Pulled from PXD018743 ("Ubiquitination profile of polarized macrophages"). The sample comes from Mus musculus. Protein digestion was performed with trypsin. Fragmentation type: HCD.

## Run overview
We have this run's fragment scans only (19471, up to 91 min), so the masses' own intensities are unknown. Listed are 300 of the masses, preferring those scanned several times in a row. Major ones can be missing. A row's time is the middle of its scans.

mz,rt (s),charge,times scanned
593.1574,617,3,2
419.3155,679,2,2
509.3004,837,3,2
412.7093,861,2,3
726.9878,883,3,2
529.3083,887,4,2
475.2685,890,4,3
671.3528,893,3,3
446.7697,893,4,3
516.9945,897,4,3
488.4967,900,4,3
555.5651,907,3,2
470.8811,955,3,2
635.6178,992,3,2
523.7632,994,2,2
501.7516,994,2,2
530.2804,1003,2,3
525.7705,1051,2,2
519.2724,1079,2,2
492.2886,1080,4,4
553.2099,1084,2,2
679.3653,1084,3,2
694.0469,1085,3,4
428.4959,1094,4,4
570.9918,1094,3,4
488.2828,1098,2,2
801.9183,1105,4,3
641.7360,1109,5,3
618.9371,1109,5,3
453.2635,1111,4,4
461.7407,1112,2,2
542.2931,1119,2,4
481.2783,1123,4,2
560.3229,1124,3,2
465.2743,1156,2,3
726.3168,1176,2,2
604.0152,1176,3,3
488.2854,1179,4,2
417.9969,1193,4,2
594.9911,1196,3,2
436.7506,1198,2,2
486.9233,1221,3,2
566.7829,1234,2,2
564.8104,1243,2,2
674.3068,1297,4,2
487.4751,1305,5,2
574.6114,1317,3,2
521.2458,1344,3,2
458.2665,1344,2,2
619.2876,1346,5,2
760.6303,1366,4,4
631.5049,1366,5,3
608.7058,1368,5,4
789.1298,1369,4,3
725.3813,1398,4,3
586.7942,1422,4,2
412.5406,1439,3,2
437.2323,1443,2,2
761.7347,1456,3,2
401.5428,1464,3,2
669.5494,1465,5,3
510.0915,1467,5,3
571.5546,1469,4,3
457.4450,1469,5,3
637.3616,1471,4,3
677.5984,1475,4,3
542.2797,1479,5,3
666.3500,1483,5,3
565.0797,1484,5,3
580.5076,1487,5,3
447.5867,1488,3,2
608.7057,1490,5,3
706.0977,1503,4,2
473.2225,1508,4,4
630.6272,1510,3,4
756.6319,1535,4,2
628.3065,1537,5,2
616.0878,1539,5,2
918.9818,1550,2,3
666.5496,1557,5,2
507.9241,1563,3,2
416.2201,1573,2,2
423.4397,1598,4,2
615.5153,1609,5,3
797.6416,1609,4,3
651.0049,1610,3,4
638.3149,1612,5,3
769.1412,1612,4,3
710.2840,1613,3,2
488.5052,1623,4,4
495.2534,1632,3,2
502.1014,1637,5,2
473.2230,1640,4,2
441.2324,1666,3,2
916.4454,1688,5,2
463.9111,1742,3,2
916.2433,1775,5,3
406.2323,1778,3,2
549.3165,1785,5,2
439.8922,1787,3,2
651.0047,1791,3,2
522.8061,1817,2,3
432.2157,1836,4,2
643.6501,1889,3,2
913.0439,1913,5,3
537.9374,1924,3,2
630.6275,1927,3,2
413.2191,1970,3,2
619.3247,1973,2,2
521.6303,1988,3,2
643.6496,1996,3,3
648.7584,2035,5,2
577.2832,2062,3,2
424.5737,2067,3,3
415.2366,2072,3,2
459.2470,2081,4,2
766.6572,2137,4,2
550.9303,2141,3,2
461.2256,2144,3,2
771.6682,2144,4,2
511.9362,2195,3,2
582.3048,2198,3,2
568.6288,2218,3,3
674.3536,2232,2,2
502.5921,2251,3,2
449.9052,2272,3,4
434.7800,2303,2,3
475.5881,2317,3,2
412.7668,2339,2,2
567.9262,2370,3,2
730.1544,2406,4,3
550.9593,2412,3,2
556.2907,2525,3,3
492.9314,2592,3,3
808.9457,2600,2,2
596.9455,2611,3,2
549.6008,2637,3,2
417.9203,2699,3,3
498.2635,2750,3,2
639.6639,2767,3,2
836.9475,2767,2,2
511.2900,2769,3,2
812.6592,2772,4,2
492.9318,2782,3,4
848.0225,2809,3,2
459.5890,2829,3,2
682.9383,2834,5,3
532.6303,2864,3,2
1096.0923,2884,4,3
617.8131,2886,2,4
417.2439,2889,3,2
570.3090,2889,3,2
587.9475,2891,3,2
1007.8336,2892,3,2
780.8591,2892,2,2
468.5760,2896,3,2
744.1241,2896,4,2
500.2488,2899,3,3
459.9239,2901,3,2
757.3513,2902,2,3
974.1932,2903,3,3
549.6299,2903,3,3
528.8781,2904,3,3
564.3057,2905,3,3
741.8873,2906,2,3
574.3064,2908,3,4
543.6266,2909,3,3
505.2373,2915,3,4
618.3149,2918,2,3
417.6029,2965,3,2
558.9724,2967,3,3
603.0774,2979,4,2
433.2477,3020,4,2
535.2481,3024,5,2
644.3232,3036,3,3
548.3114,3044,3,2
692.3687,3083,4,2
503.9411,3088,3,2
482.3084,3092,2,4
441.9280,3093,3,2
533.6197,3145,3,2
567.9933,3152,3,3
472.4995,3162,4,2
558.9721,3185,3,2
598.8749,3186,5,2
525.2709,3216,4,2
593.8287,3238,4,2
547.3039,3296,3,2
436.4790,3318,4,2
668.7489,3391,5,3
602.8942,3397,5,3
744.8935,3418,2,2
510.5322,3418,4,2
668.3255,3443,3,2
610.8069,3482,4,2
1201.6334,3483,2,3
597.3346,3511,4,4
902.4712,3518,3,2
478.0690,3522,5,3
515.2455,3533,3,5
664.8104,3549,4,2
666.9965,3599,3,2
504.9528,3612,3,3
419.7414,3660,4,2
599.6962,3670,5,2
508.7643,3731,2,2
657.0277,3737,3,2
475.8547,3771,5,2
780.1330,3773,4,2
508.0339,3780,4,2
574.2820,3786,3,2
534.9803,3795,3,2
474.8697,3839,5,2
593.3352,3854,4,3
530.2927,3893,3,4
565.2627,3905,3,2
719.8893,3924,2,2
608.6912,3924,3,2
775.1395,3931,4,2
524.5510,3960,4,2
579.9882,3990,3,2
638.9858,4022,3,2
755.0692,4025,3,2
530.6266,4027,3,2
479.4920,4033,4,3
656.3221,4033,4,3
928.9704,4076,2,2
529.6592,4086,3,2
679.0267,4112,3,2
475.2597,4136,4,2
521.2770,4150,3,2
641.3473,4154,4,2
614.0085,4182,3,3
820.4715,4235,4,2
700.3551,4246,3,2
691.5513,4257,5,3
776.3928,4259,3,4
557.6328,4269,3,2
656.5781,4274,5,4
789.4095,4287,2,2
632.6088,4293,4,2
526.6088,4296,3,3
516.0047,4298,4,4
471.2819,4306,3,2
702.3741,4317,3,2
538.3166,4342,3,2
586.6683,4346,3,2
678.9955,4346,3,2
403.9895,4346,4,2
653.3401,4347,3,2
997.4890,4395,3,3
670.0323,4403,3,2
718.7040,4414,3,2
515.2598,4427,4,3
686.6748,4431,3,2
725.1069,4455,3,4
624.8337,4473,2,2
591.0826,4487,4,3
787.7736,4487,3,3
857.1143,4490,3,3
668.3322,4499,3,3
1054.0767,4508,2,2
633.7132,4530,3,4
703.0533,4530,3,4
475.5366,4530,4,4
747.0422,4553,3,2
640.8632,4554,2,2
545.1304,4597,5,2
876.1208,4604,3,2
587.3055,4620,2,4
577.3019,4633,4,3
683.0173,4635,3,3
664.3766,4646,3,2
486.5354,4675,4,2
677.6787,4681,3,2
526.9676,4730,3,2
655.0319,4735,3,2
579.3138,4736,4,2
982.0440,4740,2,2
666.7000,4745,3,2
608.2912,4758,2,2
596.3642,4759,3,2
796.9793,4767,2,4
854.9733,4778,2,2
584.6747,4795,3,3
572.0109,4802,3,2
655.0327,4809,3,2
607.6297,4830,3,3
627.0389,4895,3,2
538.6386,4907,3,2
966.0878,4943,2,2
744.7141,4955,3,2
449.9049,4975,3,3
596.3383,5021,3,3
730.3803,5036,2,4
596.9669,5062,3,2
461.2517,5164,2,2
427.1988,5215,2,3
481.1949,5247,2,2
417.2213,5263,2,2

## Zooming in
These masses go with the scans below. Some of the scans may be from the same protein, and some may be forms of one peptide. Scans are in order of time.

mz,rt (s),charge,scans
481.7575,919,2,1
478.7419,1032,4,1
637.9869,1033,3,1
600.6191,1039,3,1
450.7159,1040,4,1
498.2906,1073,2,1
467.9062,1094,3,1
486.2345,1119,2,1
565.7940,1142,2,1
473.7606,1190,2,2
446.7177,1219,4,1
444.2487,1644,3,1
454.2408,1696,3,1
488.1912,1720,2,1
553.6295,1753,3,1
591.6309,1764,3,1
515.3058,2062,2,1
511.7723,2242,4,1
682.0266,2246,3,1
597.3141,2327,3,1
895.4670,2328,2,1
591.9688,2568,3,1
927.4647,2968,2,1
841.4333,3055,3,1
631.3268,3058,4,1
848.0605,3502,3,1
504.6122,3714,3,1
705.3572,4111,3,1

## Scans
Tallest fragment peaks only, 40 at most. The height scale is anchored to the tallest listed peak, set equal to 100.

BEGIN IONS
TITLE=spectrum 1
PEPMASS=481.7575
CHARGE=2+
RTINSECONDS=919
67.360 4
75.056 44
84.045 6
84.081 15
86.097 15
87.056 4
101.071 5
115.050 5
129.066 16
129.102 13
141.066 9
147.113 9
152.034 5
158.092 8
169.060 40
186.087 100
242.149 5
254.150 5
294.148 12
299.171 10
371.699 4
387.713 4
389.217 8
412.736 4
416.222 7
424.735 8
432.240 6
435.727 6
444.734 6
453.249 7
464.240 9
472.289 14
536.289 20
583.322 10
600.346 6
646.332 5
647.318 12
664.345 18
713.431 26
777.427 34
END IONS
Candidate sequences: {"GQLQK[+114.0429]M[+15.9949]K": "confident"}
Source protein: Perilipin-2 (Plin2, P43883)
Ion assignments: immonium Q-NH3 = 84.045 | immonium K-NH3 = 84.081 | immonium L/I = 86.097 | immonium Q = 101.071 | y1-H2O = 129.102 | y1 = 147.113 | a2 = 158.092 | b2-NH3 = 169.060 | b2 = 186.087 | int QL = 242.149 | y2 = 294.148 | b3 = 299.171 | y5 2+ = 389.217 | y6-NH3 2+ = 444.734 | y6 2+ = 453.249 | y3-CH4SO = 472.289 | y3 = 536.289 | y4-CH4SO = 600.346 | y4-H2O = 646.332 | y4-NH3 = 647.318 | y4 = 664.345 | y5-CH4SO = 713.431 | y5 = 777.427

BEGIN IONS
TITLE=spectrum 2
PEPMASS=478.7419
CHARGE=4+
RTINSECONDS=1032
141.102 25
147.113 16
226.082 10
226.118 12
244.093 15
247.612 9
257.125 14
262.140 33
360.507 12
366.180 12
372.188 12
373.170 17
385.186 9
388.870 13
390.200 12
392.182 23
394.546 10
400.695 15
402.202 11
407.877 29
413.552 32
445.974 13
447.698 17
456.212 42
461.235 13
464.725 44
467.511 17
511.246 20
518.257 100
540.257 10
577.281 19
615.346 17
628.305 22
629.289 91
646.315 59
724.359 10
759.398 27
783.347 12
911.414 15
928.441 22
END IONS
Candidate sequences: {"KNMHSANQK[+114.0429]IQGAQDK": "confident"}
Source protein: Perilipin-2 (Plin2, P43883)
Ion assignments: y1 = 147.113 | b2-NH3 = 226.118 | int QD = 244.093 | b4-NH3 2+ = 247.612 | int QGA = 257.125 | y2 = 262.140 | y3-H2O = 372.188 | y3-NH3 = 373.170 | b9 3+ = 385.186 | y3 = 390.200 | b7 2+ = 392.182 | b8-NH3 2+ = 447.698 | b8 2+ = 456.212 | y4 = 461.235 | b4 = 511.246 | y5 = 518.257 | b9 2+ = 577.281 | y6-H2O = 628.305 | y6-NH3 = 629.289 | y6 = 646.315 | y7 = 759.398 | b8 = 911.414

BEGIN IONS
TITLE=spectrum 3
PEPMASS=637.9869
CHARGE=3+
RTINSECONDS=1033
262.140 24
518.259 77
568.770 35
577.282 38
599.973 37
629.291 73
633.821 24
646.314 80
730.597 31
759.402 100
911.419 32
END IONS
The same neutral mass as scan 2, at another charge and at about the same time. The peaks in common include that scan's b8, b9 2+, y2, y5, y6 and y7.
Candidate sequences: {"KNMHSANQK[+114.0429]IQGAQDK": "fairly confident"}
Source protein: Perilipin-2 (Plin2, P43883)
Ion assignments: y2 = 262.140 | y5 = 518.259 | b9-NH3 2+ = 568.770 | b9 2+ = 577.282 | y6-NH3 = 629.291 | b10 2+ = 633.821 | y6 = 646.314 | y7 = 759.402 | b8 = 911.419

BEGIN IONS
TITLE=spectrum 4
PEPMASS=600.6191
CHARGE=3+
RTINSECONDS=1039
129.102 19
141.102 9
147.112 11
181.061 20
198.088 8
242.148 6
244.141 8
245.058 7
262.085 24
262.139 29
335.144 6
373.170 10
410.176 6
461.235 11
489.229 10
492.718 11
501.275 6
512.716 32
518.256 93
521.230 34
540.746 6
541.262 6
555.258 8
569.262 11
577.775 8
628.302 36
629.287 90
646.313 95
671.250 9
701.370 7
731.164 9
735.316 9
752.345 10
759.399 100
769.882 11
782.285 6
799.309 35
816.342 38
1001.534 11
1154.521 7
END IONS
Compared with scan 2, the neutral mass is about 112.10 Da lighter. Recurring here: that scan's y1, y2, y4, y5, y6 and y7. Moved by the same mass, divided by the ion's charge: scan 2's b8 to 799.309 (b7 here), b9 2+ to 521.230 (b8 2+ here).
Candidate sequences: {"NM[+15.9949]HSANQK[+114.0429]IQGAQDK": "confident"}
Source protein: Perilipin-2 (Plin2, P43883)
Ion assignments: y1-H2O = 129.102 | y1 = 147.112 | b2-CH4SO = 198.088 | int IQ = 242.148 | b2-NH3 = 245.058 | b2 = 262.085 | y2 = 262.139 | b3-CH4SO = 335.144 | y3-NH3 = 373.170 | int HSAN = 410.176 | y4 = 461.235 | y8 2+ = 501.275 | b8-NH3 2+ = 512.716 | y5 = 518.256 | b8 2+ = 521.230 | b9-NH3 2+ = 569.262 | b9 2+ = 577.775 | y6-H2O = 628.302 | y6-NH3 = 629.287 | y6 = 646.313 | b6 = 671.250 | b7-CH4SO = 735.316 | y7 = 759.399 | y13 2+ = 769.882 | b7-NH3 = 782.285 | b7 = 799.309 | y8 = 1001.534 | b9 = 1154.521

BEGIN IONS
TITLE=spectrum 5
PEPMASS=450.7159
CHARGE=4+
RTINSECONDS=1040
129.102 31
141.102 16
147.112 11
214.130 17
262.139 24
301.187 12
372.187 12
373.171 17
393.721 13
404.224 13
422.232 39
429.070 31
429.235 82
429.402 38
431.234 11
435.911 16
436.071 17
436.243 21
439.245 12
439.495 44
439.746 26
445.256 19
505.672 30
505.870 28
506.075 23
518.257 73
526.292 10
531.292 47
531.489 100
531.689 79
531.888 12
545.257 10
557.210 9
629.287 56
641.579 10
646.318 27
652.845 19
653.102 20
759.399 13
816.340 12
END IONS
Same neutral mass as scan 4, in a different charge state and at about the same time. The peaks in common include scan 4's y1, y2, y5, y6 and y7.
Candidate sequences: {"NM[+15.9949]HSANQK[+114.0429]IQGAQDK": "fairly confident"}
Source protein: Perilipin-2 (Plin2, P43883)
Ion assignments: y1-H2O = 129.102 | y1 = 147.112 | y2 = 262.139 | y3-H2O = 372.187 | y3-NH3 = 373.171 | y5 = 518.257 | b5 = 557.210 | y6-NH3 = 629.287 | y6 = 646.318 | y7 = 759.399

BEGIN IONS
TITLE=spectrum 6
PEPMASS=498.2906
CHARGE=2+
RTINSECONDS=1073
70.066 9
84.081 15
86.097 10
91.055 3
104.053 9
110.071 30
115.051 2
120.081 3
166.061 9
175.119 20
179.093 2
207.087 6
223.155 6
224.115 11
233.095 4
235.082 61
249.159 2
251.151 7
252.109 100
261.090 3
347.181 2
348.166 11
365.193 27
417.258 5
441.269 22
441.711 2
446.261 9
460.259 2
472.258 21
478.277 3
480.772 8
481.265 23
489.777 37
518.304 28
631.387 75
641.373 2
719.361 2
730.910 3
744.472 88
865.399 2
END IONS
Candidate sequences: {"NHLITK[+114.0429]R": "confident"}
Source protein: Integrin alpha-V (Itgav, P43406)
Ion assignments: immonium L/I = 86.097 | immonium H = 110.071 | y1 = 175.119 | int HL-CO = 223.155 | a2 = 224.115 | b2-NH3 = 235.082 | int HL = 251.151 | b2 = 252.109 | b3-H2O = 347.181 | b3-NH3 = 348.166 | b3 = 365.193 | y2 = 417.258 | y6 2+ = 441.269 | b4 = 478.277 | prec-NH3 2+ = 489.777 | y3 = 518.304 | y4 = 631.387 | y5 = 744.472

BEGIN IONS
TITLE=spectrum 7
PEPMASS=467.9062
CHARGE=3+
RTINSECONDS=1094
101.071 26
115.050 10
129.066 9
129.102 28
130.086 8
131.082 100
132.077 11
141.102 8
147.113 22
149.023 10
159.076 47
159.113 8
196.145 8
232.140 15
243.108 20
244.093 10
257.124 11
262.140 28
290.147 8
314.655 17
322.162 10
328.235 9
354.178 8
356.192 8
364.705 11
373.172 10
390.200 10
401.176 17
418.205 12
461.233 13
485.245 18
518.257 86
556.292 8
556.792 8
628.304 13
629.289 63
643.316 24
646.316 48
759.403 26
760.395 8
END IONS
Compared with scan 2, this peptide measures about 510.24 Da lighter. The peaks in common include that scan's y1, y2, y3, y4, y5, y6 and y7. Shifted by that mass, divided by the ion's charge: scan 2's b8 to 401.176 (b4 here), b9 2+ to 322.162 (b5 2+ here).
Candidate sequences: {"SANQK[+114.0429]IQGAQDK": "confident"}
Source protein: Perilipin-2 (Plin2, P43883)
Ion assignments: immonium Q = 101.071 | int GA = 129.066 | y1-H2O = 129.102 | y1-NH3 = 130.086 | a2 = 131.082 | y1 = 147.113 | b2 = 159.076 | int NQ = 243.108 | int QD = 244.093 | int QGA = 257.124 | y2 = 262.140 | y6-H2O 2+ = 314.655 | b5 2+ = 322.162 | y3-NH3 = 373.172 | y3 = 390.200 | b4 = 401.176 | y4 = 461.233 | int NQK[+114.0429] = 485.245 | y5 = 518.257 | y9-H2O 2+ = 556.292 | y9-NH3 2+ = 556.792 | b11 2+ = 628.304 | y6-NH3 = 629.289 | b5 = 643.316 | y6 = 646.316 | y7 = 759.403

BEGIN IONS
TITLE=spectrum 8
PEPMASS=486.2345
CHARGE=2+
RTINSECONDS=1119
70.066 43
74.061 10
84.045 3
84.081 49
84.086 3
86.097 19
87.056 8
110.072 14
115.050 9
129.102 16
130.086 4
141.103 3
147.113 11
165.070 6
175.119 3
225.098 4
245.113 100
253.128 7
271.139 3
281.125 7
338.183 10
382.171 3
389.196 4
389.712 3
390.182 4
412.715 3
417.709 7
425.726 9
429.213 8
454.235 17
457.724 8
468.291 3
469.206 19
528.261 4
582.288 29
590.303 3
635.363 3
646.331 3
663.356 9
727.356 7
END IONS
Candidate sequences: {"M[+15.9949]K[+114.0429]LSHPE": "confident"}
Source protein: Lysosomal dipeptide transporter MFSD1 (Mfsd1, Q9DC37)
Ion assignments: immonium P = 70.066 | immonium E-H2O = 84.045 | immonium L/I = 86.097 | immonium H = 110.072 | int SH = 225.098 | y2 = 245.113 | int LSH = 338.183 | y3 = 382.171 | b2 = 390.182 | b6 2+ = 412.715 | prec-CH4SO 2+ = 454.235 | y4 = 469.206 | y5 = 582.288 | b4 = 590.303 | b5-CH4SO = 663.356 | b5 = 727.356

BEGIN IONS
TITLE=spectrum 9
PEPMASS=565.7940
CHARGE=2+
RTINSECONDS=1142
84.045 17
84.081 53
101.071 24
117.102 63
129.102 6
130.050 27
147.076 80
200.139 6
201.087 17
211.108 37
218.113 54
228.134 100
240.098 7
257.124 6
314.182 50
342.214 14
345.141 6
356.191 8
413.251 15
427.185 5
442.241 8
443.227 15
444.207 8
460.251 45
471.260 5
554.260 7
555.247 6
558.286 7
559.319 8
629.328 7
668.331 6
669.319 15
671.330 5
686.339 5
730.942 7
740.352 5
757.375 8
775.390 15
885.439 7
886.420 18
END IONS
Candidate sequences: {"VQQSEVK[+114.0429]AQ": "confident"}
Source protein: Perilipin-2 (Plin2, P43883)
Ion assignments: immonium E-H2O = 84.045 | immonium Q = 101.071 | y1-NH3 = 130.050 | y1 = 147.076 | a2 = 200.139 | y2-NH3 = 201.087 | b2-NH3 = 211.108 | y2 = 218.113 | b2 = 228.134 | int QQ = 257.124 | int K[+114.0429]A = 314.182 | int VK[+114.0429] = 342.214 | int QSE = 345.141 | b3 = 356.191 | int VK[+114.0429]A = 413.251 | y3-H2O = 442.241 | b4 = 443.227 | int QSEV = 444.207 | y3 = 460.251 | b5-H2O = 554.260 | int SEVK[+114.0429] = 558.286 | y4 = 559.319 | b6 = 671.330 | y6-H2O = 757.375 | y6 = 775.390 | y7-H2O = 885.439 | y7-NH3 = 886.420

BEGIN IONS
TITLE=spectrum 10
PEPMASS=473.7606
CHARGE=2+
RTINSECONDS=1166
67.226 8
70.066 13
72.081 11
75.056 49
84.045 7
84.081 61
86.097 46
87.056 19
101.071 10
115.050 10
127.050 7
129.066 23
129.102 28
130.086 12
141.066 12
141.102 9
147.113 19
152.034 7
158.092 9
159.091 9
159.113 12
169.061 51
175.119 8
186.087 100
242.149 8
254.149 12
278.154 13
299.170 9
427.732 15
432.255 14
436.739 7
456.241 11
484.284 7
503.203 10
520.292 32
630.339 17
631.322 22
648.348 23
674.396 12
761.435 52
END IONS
Against scan 1, this peptide measures about 15.99 Da lighter. Shared peaks include scan 1's b2, b3 and y1. Shifted by that mass: that scan's y2 to 278.154, y3 to 520.292, y4 to 648.348, y5 to 761.435.
Candidate sequences: {"GQLQK[+114.0429]MK": "confident"}
Source protein: Perilipin-2 (Plin2, P43883)
Ion assignments: immonium Q-NH3 = 84.045 | immonium K-NH3 = 84.081 | immonium L/I = 86.097 | immonium Q = 101.071 | y1-H2O = 129.102 | y1-NH3 = 130.086 | y1 = 147.113 | a2 = 158.092 | b2-NH3 = 169.061 | b2 = 186.087 | int QL = 242.149 | y2 = 278.154 | b3 = 299.170 | y6-NH3 2+ = 436.739 | int LQK[+114.0429] = 484.284 | y3 = 520.292 | y4-H2O = 630.339 | y4-NH3 = 631.322 | y4 = 648.348 | y5 = 761.435

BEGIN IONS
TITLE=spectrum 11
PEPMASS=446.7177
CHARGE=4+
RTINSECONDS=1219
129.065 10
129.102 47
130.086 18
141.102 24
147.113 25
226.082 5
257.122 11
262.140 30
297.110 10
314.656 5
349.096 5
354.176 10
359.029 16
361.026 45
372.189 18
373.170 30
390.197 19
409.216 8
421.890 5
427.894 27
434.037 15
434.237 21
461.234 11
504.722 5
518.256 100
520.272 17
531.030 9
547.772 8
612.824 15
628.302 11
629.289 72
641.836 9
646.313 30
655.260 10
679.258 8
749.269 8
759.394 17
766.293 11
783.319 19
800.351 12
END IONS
Against scan 5, the neutral mass is about 15.99 Da lighter. Recurring here: that scan's y1, y2, y5, y6 and y7.
Candidate sequences: {"NMHSANQK[+114.0429]IQGAQDK": "confident"}
Source protein: Perilipin-2 (Plin2, P43883)
Ion assignments: int GA = 129.065 | y1-H2O = 129.102 | y1-NH3 = 130.086 | y1 = 147.113 | int QGA = 257.122 | y2 = 262.140 | y6-H2O 2+ = 314.656 | y3-H2O = 372.189 | y3-NH3 = 373.170 | y3 = 390.197 | y4 = 461.234 | b8-NH3 2+ = 504.722 | y5 = 518.256 | y6-H2O = 628.302 | y6-NH3 = 629.289 | y6 = 646.313 | b6 = 655.260 | y7 = 759.394 | b7-NH3 = 766.293 | b7 = 783.319

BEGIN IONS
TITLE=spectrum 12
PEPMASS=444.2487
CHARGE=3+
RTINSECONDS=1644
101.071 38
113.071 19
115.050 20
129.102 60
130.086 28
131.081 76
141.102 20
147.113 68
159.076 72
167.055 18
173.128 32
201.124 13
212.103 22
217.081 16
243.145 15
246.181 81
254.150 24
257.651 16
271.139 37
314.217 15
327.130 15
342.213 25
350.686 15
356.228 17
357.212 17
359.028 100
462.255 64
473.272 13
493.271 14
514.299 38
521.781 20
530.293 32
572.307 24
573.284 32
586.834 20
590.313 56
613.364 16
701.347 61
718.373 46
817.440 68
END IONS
Candidate sequences: {"ASLK[+114.0429]VQQSEVK": "confident"}
Source protein: Perilipin-2 (Plin2, P43883)
Ion assignments: immonium Q = 101.071 | y1-H2O = 129.102 | y1-NH3 = 130.086 | a2 = 131.081 | y1 = 147.113 | b2 = 159.076 | int SL-CO = 173.128 | int SL = 201.124 | int SE = 217.081 | y2 = 246.181 | b3-H2O = 254.150 | b4 2+ = 257.651 | int K[+114.0429]V-CO = 314.217 | int K[+114.0429]V = 342.213 | y6-H2O 2+ = 350.686 | int LK[+114.0429] = 356.228 | y3-H2O = 357.212 | y4 = 462.255 | b4 = 514.299 | y8-NH3 2+ = 521.781 | y8 2+ = 530.293 | y5-H2O = 572.307 | y5-NH3 = 573.284 | y9 2+ = 586.834 | y5 = 590.313 | b5 = 613.364 | y6-NH3 = 701.347 | y6 = 718.373 | y7 = 817.440

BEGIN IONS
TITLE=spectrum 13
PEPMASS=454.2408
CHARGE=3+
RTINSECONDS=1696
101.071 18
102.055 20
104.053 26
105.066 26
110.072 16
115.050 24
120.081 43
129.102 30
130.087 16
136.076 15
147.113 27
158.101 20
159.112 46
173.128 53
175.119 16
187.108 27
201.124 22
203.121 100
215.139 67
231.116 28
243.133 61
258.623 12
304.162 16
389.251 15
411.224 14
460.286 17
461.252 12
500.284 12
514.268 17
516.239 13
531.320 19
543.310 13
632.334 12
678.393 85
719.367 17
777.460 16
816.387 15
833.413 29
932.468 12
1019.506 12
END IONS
Candidate sequences: {"LEVSVNSDQK[+114.0429]K": "confident"}
Source protein: Integrin alpha-V (Itgav, P43406)
Ion assignments: immonium Q = 101.071 | immonium E = 102.055 | y1-H2O = 129.102 | y1-NH3 = 130.087 | y1 = 147.113 | a2 = 215.139 | b2 = 243.133 | y2 = 389.251 | b4-H2O = 411.224 | y3-NH3 = 500.284 | y4 = 632.334 | y5 = 719.367 | y6-NH3 = 816.387 | y6 = 833.413 | y7 = 932.468 | y8 = 1019.506

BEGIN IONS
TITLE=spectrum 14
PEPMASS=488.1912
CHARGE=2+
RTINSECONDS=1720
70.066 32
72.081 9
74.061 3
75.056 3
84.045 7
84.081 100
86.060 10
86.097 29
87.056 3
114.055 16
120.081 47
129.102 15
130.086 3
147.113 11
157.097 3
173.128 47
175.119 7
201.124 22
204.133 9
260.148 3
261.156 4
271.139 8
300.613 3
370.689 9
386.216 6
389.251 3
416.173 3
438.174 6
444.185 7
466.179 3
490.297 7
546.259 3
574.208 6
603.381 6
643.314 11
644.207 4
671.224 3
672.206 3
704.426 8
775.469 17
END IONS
Candidate sequences: unidentified

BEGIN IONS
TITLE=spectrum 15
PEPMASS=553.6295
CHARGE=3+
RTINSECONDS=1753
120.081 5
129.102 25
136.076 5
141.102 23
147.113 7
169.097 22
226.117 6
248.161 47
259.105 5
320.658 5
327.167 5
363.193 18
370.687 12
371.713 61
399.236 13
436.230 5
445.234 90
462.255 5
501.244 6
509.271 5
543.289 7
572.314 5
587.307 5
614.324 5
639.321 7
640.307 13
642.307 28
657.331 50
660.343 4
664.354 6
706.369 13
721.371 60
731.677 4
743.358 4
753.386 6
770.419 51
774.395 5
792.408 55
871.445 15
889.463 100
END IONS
Candidate sequences: {"VGK[+114.0429]SGNIPAGTTVDTK": "confident"}
Source protein: Protein argonaute-2 (Ago2, Q8CJG0)
Ion assignments: a2 = 129.102 | int PA-CO = 141.102 | y1 = 147.113 | int PA = 169.097 | int PAG = 226.117 | y2 = 248.161 | int SGN = 259.105 | b6-NH3 2+ = 320.658 | int PAGT = 327.167 | y3 = 363.193 | b3 = 399.236 | y9-H2O 2+ = 436.230 | y9 2+ = 445.234 | y4 = 462.255 | int K[+114.0429]SGN = 501.244 | b5 = 543.289 | y12 2+ = 587.307 | b6-H2O = 639.321 | b6-NH3 = 640.307 | b6 = 657.331 | y6 = 664.354 | b14 2+ = 706.369 | y7 = 721.371 | b7-NH3 = 753.386 | b7 = 770.419 | y8-H2O = 774.395 | y8 = 792.408 | y9-H2O = 871.445 | y9 = 889.463

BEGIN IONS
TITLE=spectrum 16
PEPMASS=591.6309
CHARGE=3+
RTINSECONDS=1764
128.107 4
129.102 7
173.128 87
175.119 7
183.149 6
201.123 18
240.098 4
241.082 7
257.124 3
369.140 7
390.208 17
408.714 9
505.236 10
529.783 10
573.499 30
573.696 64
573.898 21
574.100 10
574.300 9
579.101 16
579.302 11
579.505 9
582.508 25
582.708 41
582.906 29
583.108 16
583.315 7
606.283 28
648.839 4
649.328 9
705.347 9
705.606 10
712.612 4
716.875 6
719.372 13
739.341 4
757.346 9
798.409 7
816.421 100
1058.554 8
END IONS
Candidate sequences: {"SIEEQQK[+114.0429]PLTDSQR": "confident"}
Source protein: Protein argonaute-2 (Ago2, Q8CJG0)
Ion assignments: a2 = 173.128 | y1 = 175.119 | b2 = 201.123 | int QQ = 257.124 | y3 = 390.208 | y7 2+ = 408.714 | y4 = 505.236 | y8 2+ = 529.783 | y5 = 606.283 | y10-H2O 2+ = 648.839 | y10-NH3 2+ = 649.328 | y6 = 719.372 | y7-H2O = 798.409 | y7 = 816.421 | y8 = 1058.554

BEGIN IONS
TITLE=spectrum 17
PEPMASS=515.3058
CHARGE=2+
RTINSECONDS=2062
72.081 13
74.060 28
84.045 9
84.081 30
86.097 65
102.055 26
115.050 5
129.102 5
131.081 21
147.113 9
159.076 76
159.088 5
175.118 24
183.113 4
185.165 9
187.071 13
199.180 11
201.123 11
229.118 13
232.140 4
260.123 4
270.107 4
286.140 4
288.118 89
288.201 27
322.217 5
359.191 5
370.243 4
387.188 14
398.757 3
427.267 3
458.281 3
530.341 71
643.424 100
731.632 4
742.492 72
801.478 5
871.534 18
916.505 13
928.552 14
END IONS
Candidate sequences: {"TGEVIK[+114.0429]LR": "confident"}
Source protein: Lysosomal dipeptide transporter MFSD1 (Mfsd1, Q9DC37)
Ion assignments: immonium V = 72.081 | a1 = 74.060 | immonium E-H2O = 84.045 | immonium L/I = 86.097 | immonium E = 102.055 | a2 = 131.081 | b2 = 159.076 | y1 = 175.118 | int GE = 187.071 | int EV-CO = 201.123 | int EV = 229.118 | a3 = 260.123 | b3-H2O = 270.107 | int GEV = 286.140 | b3 = 288.118 | y2 = 288.201 | y4 2+ = 322.217 | a4 = 359.191 | b4 = 387.188 | y6-H2O 2+ = 427.267 | y3 = 530.341 | y4 = 643.424 | y5 = 742.492 | y6 = 871.534 | y7 = 928.552

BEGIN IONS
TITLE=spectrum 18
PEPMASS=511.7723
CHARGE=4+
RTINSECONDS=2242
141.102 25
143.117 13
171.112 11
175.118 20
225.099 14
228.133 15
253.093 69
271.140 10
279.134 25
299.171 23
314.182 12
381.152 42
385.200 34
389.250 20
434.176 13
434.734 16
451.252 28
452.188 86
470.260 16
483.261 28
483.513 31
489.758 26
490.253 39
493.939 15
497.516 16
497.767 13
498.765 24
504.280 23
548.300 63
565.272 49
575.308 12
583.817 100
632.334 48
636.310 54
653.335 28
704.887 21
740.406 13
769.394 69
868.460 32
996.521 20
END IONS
Candidate sequences: {"DHQALAK[+114.0429]AVQVHQDTLR": "confident"}
Source protein: Protein argonaute-2 (Ago2, Q8CJG0)
Ion assignments: int AV-CO = 143.117 | int AV = 171.112 | y1 = 175.118 | a2 = 225.099 | int VQ = 228.133 | b2 = 253.093 | int AVQ = 299.171 | int AK[+114.0429] = 314.182 | b3 = 381.152 | y6 2+ = 385.200 | y3 = 389.250 | b4-H2O = 434.176 | y7 2+ = 434.734 | b4 = 452.188 | y11 3+ = 470.260 | y8-H2O 2+ = 489.758 | y8-NH3 2+ = 490.253 | y12 3+ = 493.939 | y8 2+ = 498.765 | y4 = 504.280 | y9 2+ = 548.300 | b5 = 565.272 | y10-NH3 2+ = 575.308 | y10 2+ = 583.817 | y5 = 632.334 | b6 = 636.310 | y11 2+ = 704.887 | y12 2+ = 740.406 | y6 = 769.394 | y7 = 868.460 | y8 = 996.521

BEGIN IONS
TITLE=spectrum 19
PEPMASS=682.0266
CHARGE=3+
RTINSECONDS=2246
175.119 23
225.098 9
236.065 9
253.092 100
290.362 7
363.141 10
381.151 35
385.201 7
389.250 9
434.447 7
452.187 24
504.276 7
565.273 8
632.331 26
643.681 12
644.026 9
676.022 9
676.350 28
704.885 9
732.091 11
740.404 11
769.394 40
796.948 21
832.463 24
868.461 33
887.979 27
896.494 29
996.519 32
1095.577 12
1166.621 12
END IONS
The same neutral mass as scan 18, at another charge and at about the same time. Recurring here: that scan's y4, y5, y6, y6 2+, y7, y8, y11 2+ and y12 2+.
Candidate sequences: {"DHQALAK[+114.0429]AVQVHQDTLR": "confident"}
Source protein: Protein argonaute-2 (Ago2, Q8CJG0)
Ion assignments: y1 = 175.119 | a2 = 225.098 | b2 = 253.092 | b3-H2O = 363.141 | b3 = 381.151 | y6 2+ = 385.201 | y3 = 389.250 | b4 = 452.187 | y4 = 504.276 | b5 = 565.273 | y5 = 632.331 | y16 3+ = 643.681 | prec-H2O 3+ = 676.022 | prec-NH3 3+ = 676.350 | y11 2+ = 704.885 | y12 2+ = 740.404 | y6 = 769.394 | y13 2+ = 796.948 | y14 2+ = 832.463 | y7 = 868.461 | y15-NH3 2+ = 887.979 | y15 2+ = 896.494 | y8 = 996.519 | y10 = 1166.621

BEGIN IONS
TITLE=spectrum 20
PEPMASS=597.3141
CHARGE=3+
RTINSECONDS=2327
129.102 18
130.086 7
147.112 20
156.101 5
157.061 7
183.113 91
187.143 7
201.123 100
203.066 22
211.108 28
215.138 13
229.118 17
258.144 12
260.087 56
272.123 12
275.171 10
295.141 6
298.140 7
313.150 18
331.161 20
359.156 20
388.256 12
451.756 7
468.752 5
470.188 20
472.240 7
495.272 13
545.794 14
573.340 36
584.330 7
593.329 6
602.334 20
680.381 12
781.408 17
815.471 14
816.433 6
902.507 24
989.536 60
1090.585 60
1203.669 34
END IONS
Candidate sequences: {"EVSDGVLTSSK[+114.0429]GQLQK": "confident"}
Source protein: Perilipin-2 (Plin2, P43883)
Ion assignments: y1-H2O = 129.102 | y1-NH3 = 130.086 | y1 = 147.112 | int LT-CO = 187.143 | a2 = 201.123 | int SD = 203.066 | b2-H2O = 211.108 | int LT = 215.138 | b2 = 229.118 | y2-NH3 = 258.144 | int SDG = 260.087 | int DGV = 272.123 | y2 = 275.171 | b3-H2O = 298.140 | int VSDG = 359.156 | y3 = 388.256 | y7 2+ = 451.756 | b5-H2O = 470.188 | y8 2+ = 495.272 | y9 2+ = 545.794 | y5 = 573.340 | y10-H2O 2+ = 593.329 | y10 2+ = 602.334 | y12 2+ = 680.381 | y14 2+ = 781.408 | y6 = 815.471 | y7 = 902.507 | y8 = 989.536 | y9 = 1090.585 | y10 = 1203.669

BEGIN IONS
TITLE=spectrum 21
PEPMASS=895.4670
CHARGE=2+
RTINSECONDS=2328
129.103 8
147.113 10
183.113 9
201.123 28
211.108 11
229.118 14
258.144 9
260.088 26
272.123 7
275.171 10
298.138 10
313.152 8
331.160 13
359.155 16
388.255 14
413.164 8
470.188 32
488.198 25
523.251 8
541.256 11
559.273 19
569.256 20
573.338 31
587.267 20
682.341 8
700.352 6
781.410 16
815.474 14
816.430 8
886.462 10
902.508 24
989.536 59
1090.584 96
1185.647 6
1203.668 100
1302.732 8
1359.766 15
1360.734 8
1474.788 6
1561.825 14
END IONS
Same neutral mass as scan 20, in a different charge state and at about the same time. Shared peaks include that scan's y3, y5, y6, y7, y8, y9, y10 and y14 2+.
Candidate sequences: {"EVSDGVLTSSK[+114.0429]GQLQK": "confident"}
Source protein: Perilipin-2 (Plin2, P43883)
Ion assignments: y1-H2O = 129.103 | y1 = 147.113 | a2 = 201.123 | b2-H2O = 211.108 | b2 = 229.118 | y2-NH3 = 258.144 | int SDG = 260.088 | int DGV = 272.123 | y2 = 275.171 | b3-H2O = 298.138 | int VSDG = 359.155 | y3 = 388.255 | b4-H2O = 413.164 | b5-H2O = 470.188 | b5 = 488.198 | a6 = 559.273 | b6-H2O = 569.256 | y5 = 573.338 | b6 = 587.267 | b7-H2O = 682.341 | b7 = 700.352 | y14 2+ = 781.410 | y6 = 815.474 | prec-H2O 2+ = 886.462 | y7 = 902.508 | y8 = 989.536 | y9 = 1090.584 | y10-H2O = 1185.647 | y10 = 1203.668 | y11 = 1302.732 | y12 = 1359.766 | y13 = 1474.788 | y14 = 1561.825

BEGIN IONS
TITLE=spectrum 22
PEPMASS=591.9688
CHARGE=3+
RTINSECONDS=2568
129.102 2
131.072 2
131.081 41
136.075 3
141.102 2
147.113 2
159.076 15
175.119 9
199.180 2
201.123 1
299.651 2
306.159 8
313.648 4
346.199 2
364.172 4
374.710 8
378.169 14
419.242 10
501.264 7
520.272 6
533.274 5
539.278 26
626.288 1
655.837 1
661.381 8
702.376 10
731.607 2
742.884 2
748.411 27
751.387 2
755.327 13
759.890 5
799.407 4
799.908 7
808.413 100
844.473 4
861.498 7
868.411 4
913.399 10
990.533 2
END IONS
Candidate sequences: {"SAPDRQEEISK[+114.0429]LMR": "confident"}
Source protein: Protein argonaute-2 (Ago2, Q8CJG0)
Ion assignments: a2 = 131.081 | b2 = 159.076 | y1 = 175.119 | int IS = 201.123 | y2 = 306.159 | y5 2+ = 374.710 | y3 = 419.242 | y12 3+ = 539.278 | int PDRQE = 626.288 | y4 = 661.381 | y10 2+ = 702.376 | y5 = 748.411 | int PDRQEE = 755.327 | y11 2+ = 759.890 | y12-H2O 2+ = 799.407 | y12-NH3 2+ = 799.908 | y12 2+ = 808.413 | y6-NH3 = 844.473 | y6 = 861.498 | b8 = 913.399 | y7 = 990.533

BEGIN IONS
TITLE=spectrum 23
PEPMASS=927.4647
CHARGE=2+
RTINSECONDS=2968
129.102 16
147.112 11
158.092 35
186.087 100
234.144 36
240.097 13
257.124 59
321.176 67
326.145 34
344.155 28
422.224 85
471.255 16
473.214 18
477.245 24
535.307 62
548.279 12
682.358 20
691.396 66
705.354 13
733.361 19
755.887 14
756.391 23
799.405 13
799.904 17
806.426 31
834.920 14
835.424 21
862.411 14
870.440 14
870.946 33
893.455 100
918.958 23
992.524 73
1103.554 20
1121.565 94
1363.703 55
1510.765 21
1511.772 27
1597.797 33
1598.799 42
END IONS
Candidate sequences: {"NAASFK[+114.0429]EVSDGVLTSSK": "confident"}
Source protein: Perilipin-2 (Plin2, P43883)
Ion assignments: y1-H2O = 129.102 | y1 = 147.112 | a2 = 158.092 | b2 = 186.087 | y2 = 234.144 | b3-NH3 = 240.097 | b3 = 257.124 | y3 = 321.176 | b4-H2O = 326.145 | b4 = 344.155 | y4 = 422.224 | int K[+114.0429]EV = 471.255 | b5-H2O = 473.214 | int SFK[+114.0429] = 477.245 | y5 = 535.307 | int ASFK[+114.0429] = 548.279 | y12 2+ = 682.358 | y7 = 691.396 | b6 = 733.361 | y13 2+ = 755.887 | y13 2+ iso1 = 756.391 | y14 2+ = 799.405 | y14 2+ iso1 = 799.904 | y8 = 806.426 | y15 2+ = 834.920 | y15 2+ iso1 = 835.424 | b7 = 862.411 | y16 2+ = 870.440 | y9 = 893.455 | prec-NH3 2+ = 918.958 | y10 = 992.524 | y11-H2O = 1103.554 | y11 = 1121.565 | y12 = 1363.703 | y13 = 1510.765 | y13 iso1 = 1511.772 | y14 = 1597.797 | y14 iso1 = 1598.799

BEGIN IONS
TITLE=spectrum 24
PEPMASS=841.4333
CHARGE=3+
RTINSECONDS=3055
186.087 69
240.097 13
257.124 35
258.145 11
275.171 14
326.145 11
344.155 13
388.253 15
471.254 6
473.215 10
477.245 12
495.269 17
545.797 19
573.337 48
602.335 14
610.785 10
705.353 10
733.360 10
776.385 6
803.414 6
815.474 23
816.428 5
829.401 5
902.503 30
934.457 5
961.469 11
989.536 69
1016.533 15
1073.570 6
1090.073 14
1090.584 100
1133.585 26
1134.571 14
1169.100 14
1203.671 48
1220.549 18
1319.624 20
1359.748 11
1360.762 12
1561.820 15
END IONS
Relative to scan 23, the neutral mass is about 668.36 Da heavier. The peaks in common include scan 23's b2, b3, b4 and b6. Shifted by that mass: scan 23's y1 to 815.474 (y6 here), y2 to 902.503 (y7 here), y3 to 989.536 (y8 here), y4 to 1090.584 (y9 here), y5 to 1203.671 (y10 here).
Candidate sequences: {"NAASFK[+114.0429]EVSDGVLTSSK[+114.0429]GQLQK": "leaning"}
Source protein: Perilipin-2 (Plin2, P43883), if the peptide is right
Ion assignments: b2 = 186.087 | b3-NH3 = 240.097 | b3 = 257.124 | y2-NH3 = 258.145 | y2 = 275.171 | b4-H2O = 326.145 | b4 = 344.155 | y3 = 388.253 | int K[+114.0429]EV = 471.254 | b5-H2O = 473.215 | int SFK[+114.0429] = 477.245 | y8 2+ = 495.269 | y9 2+ = 545.797 | y5 = 573.337 | y10 2+ = 602.335 | b11 2+ = 610.785 | b6 = 733.360 | y21 3+ = 803.414 | y6 = 815.474 | y7 = 902.503 | b8 = 961.469 | y8 = 989.536 | y17 2+ = 1016.533 | y9-NH3 = 1073.570 | y18 2+ = 1090.073 | y9 = 1090.584 | y19 2+ = 1133.585 | y20 2+ = 1169.100 | y10 = 1203.671 | b11 = 1220.549 | b12 = 1319.624 | y12 = 1359.748 | y12 iso1 = 1360.762 | y14 = 1561.820

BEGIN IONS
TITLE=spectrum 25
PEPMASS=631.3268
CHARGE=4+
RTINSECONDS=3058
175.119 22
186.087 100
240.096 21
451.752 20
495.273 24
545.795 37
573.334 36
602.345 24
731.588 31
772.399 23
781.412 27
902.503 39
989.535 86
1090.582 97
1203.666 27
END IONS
Candidate sequences: {"NAASFK[+114.0429]EVSDGVLTSSK[+114.0429]GQLQK": "tentative"}
Source protein: Perilipin-2 (Plin2, P43883), if the peptide is right
Ion assignments: b2 = 186.087 | b3-NH3 = 240.096 | y7 2+ = 451.752 | y8 2+ = 495.273 | y9 2+ = 545.795 | y5 = 573.334 | y14-H2O 2+ = 772.399 | y14 2+ = 781.412 | y7 = 902.503 | y8 = 989.535 | y9 = 1090.582 | y10 = 1203.666

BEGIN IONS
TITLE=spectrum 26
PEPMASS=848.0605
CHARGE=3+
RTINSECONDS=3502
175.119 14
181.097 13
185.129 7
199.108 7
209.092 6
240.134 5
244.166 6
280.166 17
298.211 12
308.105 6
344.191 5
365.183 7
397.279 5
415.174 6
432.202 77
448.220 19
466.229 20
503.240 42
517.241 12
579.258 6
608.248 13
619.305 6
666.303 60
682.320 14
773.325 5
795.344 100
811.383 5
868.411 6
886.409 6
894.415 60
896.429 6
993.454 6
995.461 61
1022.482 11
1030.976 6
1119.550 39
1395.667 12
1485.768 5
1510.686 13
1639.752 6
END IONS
Candidate sequences: {"EPVGTC[+57.0215]FLQDGTK[+114.0429]TVEYAPC[+57.0215]R": "confident"}
Source protein: Integrin alpha-V (Itgav, P43406)
Ion assignments: y1 = 175.119 | a2 = 199.108 | b2-H2O = 209.092 | int C[+57.0215]F = 308.105 | int TK[+114.0429] = 344.191 | b4-H2O = 365.183 | y3-NH3 = 415.174 | y3 = 432.202 | b5-H2O = 466.229 | y4 = 503.240 | y9 2+ = 619.305 | y5 = 666.303 | b7-H2O = 773.325 | y6 = 795.344 | b8-H2O = 886.409 | y7 = 894.415 | y8 = 995.461 | y11 = 1395.667 | y12 = 1510.686

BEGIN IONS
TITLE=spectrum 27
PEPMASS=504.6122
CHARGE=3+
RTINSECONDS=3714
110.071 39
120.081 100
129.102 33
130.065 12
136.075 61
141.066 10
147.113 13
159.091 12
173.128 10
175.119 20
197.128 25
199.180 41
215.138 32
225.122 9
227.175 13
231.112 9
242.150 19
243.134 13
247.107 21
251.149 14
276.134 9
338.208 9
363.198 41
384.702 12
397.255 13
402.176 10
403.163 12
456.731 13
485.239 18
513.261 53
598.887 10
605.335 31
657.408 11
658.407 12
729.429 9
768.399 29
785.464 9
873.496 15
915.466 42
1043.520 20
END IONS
Candidate sequences: {"ELLIQFYK[+114.0429]STR": "confident"}
Source protein: Protein argonaute-2 (Ago2, Q8CJG0) (or a close relative)
Ion assignments: immonium F = 120.081 | immonium Y = 136.075 | y1 = 175.119 | int LL-CO = 199.180 | a2 = 215.138 | b2-H2O = 225.122 | int LL = 227.175 | int IQ = 242.150 | b2 = 243.134 | int QF = 276.134 | b3-H2O = 338.208 | y3 = 363.198 | y5 2+ = 384.702 | y7-H2O 2+ = 513.261 | y4 = 605.335 | y5 = 768.399 | y6 = 915.466 | y7 = 1043.520

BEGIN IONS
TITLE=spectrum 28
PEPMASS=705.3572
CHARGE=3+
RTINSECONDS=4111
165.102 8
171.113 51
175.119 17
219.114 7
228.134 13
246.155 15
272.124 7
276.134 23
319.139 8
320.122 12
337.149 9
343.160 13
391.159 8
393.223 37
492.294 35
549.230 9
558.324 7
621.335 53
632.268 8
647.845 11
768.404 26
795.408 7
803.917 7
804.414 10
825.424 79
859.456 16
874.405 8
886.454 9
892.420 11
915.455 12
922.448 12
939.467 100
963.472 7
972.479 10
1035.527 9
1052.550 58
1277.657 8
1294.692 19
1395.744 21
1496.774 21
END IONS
Candidate sequences: {"AVGDFQTTK[+114.0429]LNGFEVFAR": "confident"}
Source protein: Integrin alpha-V (Itgav, P43406)
Ion assignments: b2 = 171.113 | y1 = 175.119 | int FA = 219.114 | b3 = 228.134 | y2 = 246.155 | int VGD = 272.124 | int FQ = 276.134 | int NGF = 319.139 | int GDF = 320.122 | b4 = 343.160 | int DFQ = 391.159 | y3 = 393.223 | y4 = 492.294 | int TTK[+114.0429]L = 558.324 | y5 = 621.335 | y10 2+ = 647.845 | y6 = 768.404 | y13-H2O 2+ = 803.917 | y13-NH3 2+ = 804.414 | y7 = 825.424 | y14 2+ = 886.454 | y8-NH3 = 922.448 | y8 = 939.467 | y16-H2O 2+ = 963.472 | y16 2+ = 972.479 | y9-NH3 = 1035.527 | y9 = 1052.550 | y10-NH3 = 1277.657 | y10 = 1294.692 | y11 = 1395.744 | y12 = 1496.774

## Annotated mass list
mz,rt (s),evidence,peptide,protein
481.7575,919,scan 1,GQLQK[+114.0429]M[+15.9949]K,Plin2
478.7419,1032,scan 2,KNMHSANQK[+114.0429]IQGAQDK,Plin2
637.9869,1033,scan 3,KNMHSANQK[+114.0429]IQGAQDK,Plin2
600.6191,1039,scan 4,NM[+15.9949]HSANQK[+114.0429]IQGAQDK,Plin2
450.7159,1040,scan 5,NM[+15.9949]HSANQK[+114.0429]IQGAQDK,Plin2
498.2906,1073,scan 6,NHLITK[+114.0429]R,Itgav
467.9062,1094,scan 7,SANQK[+114.0429]IQGAQDK,Plin2
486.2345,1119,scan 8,M[+15.9949]K[+114.0429]LSHPE,Mfsd1
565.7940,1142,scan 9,VQQSEVK[+114.0429]AQ,Plin2
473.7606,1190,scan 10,GQLQK[+114.0429]MK,Plin2
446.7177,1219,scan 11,NMHSANQK[+114.0429]IQGAQDK,Plin2
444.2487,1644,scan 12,ASLK[+114.0429]VQQSEVK,Plin2
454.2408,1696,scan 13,LEVSVNSDQK[+114.0429]K,Itgav
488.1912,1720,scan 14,unknown,-
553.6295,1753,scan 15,VGK[+114.0429]SGNIPAGTTVDTK,Ago2
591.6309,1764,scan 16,SIEEQQK[+114.0429]PLTDSQR,Ago2
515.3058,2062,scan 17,TGEVIK[+114.0429]LR,Mfsd1
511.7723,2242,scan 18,DHQALAK[+114.0429]AVQVHQDTLR,Ago2
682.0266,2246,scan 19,DHQALAK[+114.0429]AVQVHQDTLR,Ago2
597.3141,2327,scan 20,EVSDGVLTSSK[+114.0429]GQLQK,Plin2
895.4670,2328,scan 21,EVSDGVLTSSK[+114.0429]GQLQK,Plin2
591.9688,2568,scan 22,SAPDRQEEISK[+114.0429]LMR,Ago2
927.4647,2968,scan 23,NAASFK[+114.0429]EVSDGVLTSSK,Plin2
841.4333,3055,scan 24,NAASFK[+114.0429]EVSDGVLTSSK[+114.0429]GQLQK (uncertain),"Plin2, if the peptide is right"
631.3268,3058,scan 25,NAASFK[+114.0429]EVSDGVLTSSK[+114.0429]GQLQK (only a guess),"Plin2, if the peptide is right"
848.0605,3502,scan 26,EPVGTC[+57.0215]FLQDGTK[+114.0429]TVEYAPC[+57.0215]R,Itgav
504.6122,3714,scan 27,ELLIQFYK[+114.0429]STR,Ago2 (or a close relative)
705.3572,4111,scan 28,AVGDFQTTK[+114.0429]LNGFEVFAR,Itgav

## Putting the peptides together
- Scans 1, 2, 3, 4, 5, 7, 9, 10, 11, 12, 20, 21 and 23: 8 peptides of Perilipin-2 (Plin2, P43883). These scans cover residues 263-278, 357-380 and 413-425 of its 425 residues. Scans 24 and 25 may belong here too.
- Scans 6, 13, 26 and 28: 4 peptides of Integrin alpha-V (Itgav, P43406). These scans cover residues 153-173, 352-369, 636-646 and 880-886 of its 1044 residues.
- Scans 8 and 17: 2 peptides of Lysosomal dipeptide transporter MFSD1 (Mfsd1, Q9DC37). These scans cover residues 249-256 and 458-464 of its 464 residues.
- Scans 15, 16, 18, 19, 22 and 27: 5 peptides of Protein argonaute-2 (Ago2, Q8CJG0). These scans cover residues 243-256, 372-385, 649-659, 725-740 and 839-855 of its 860 residues. 1 of the peptides could also come from a close relative.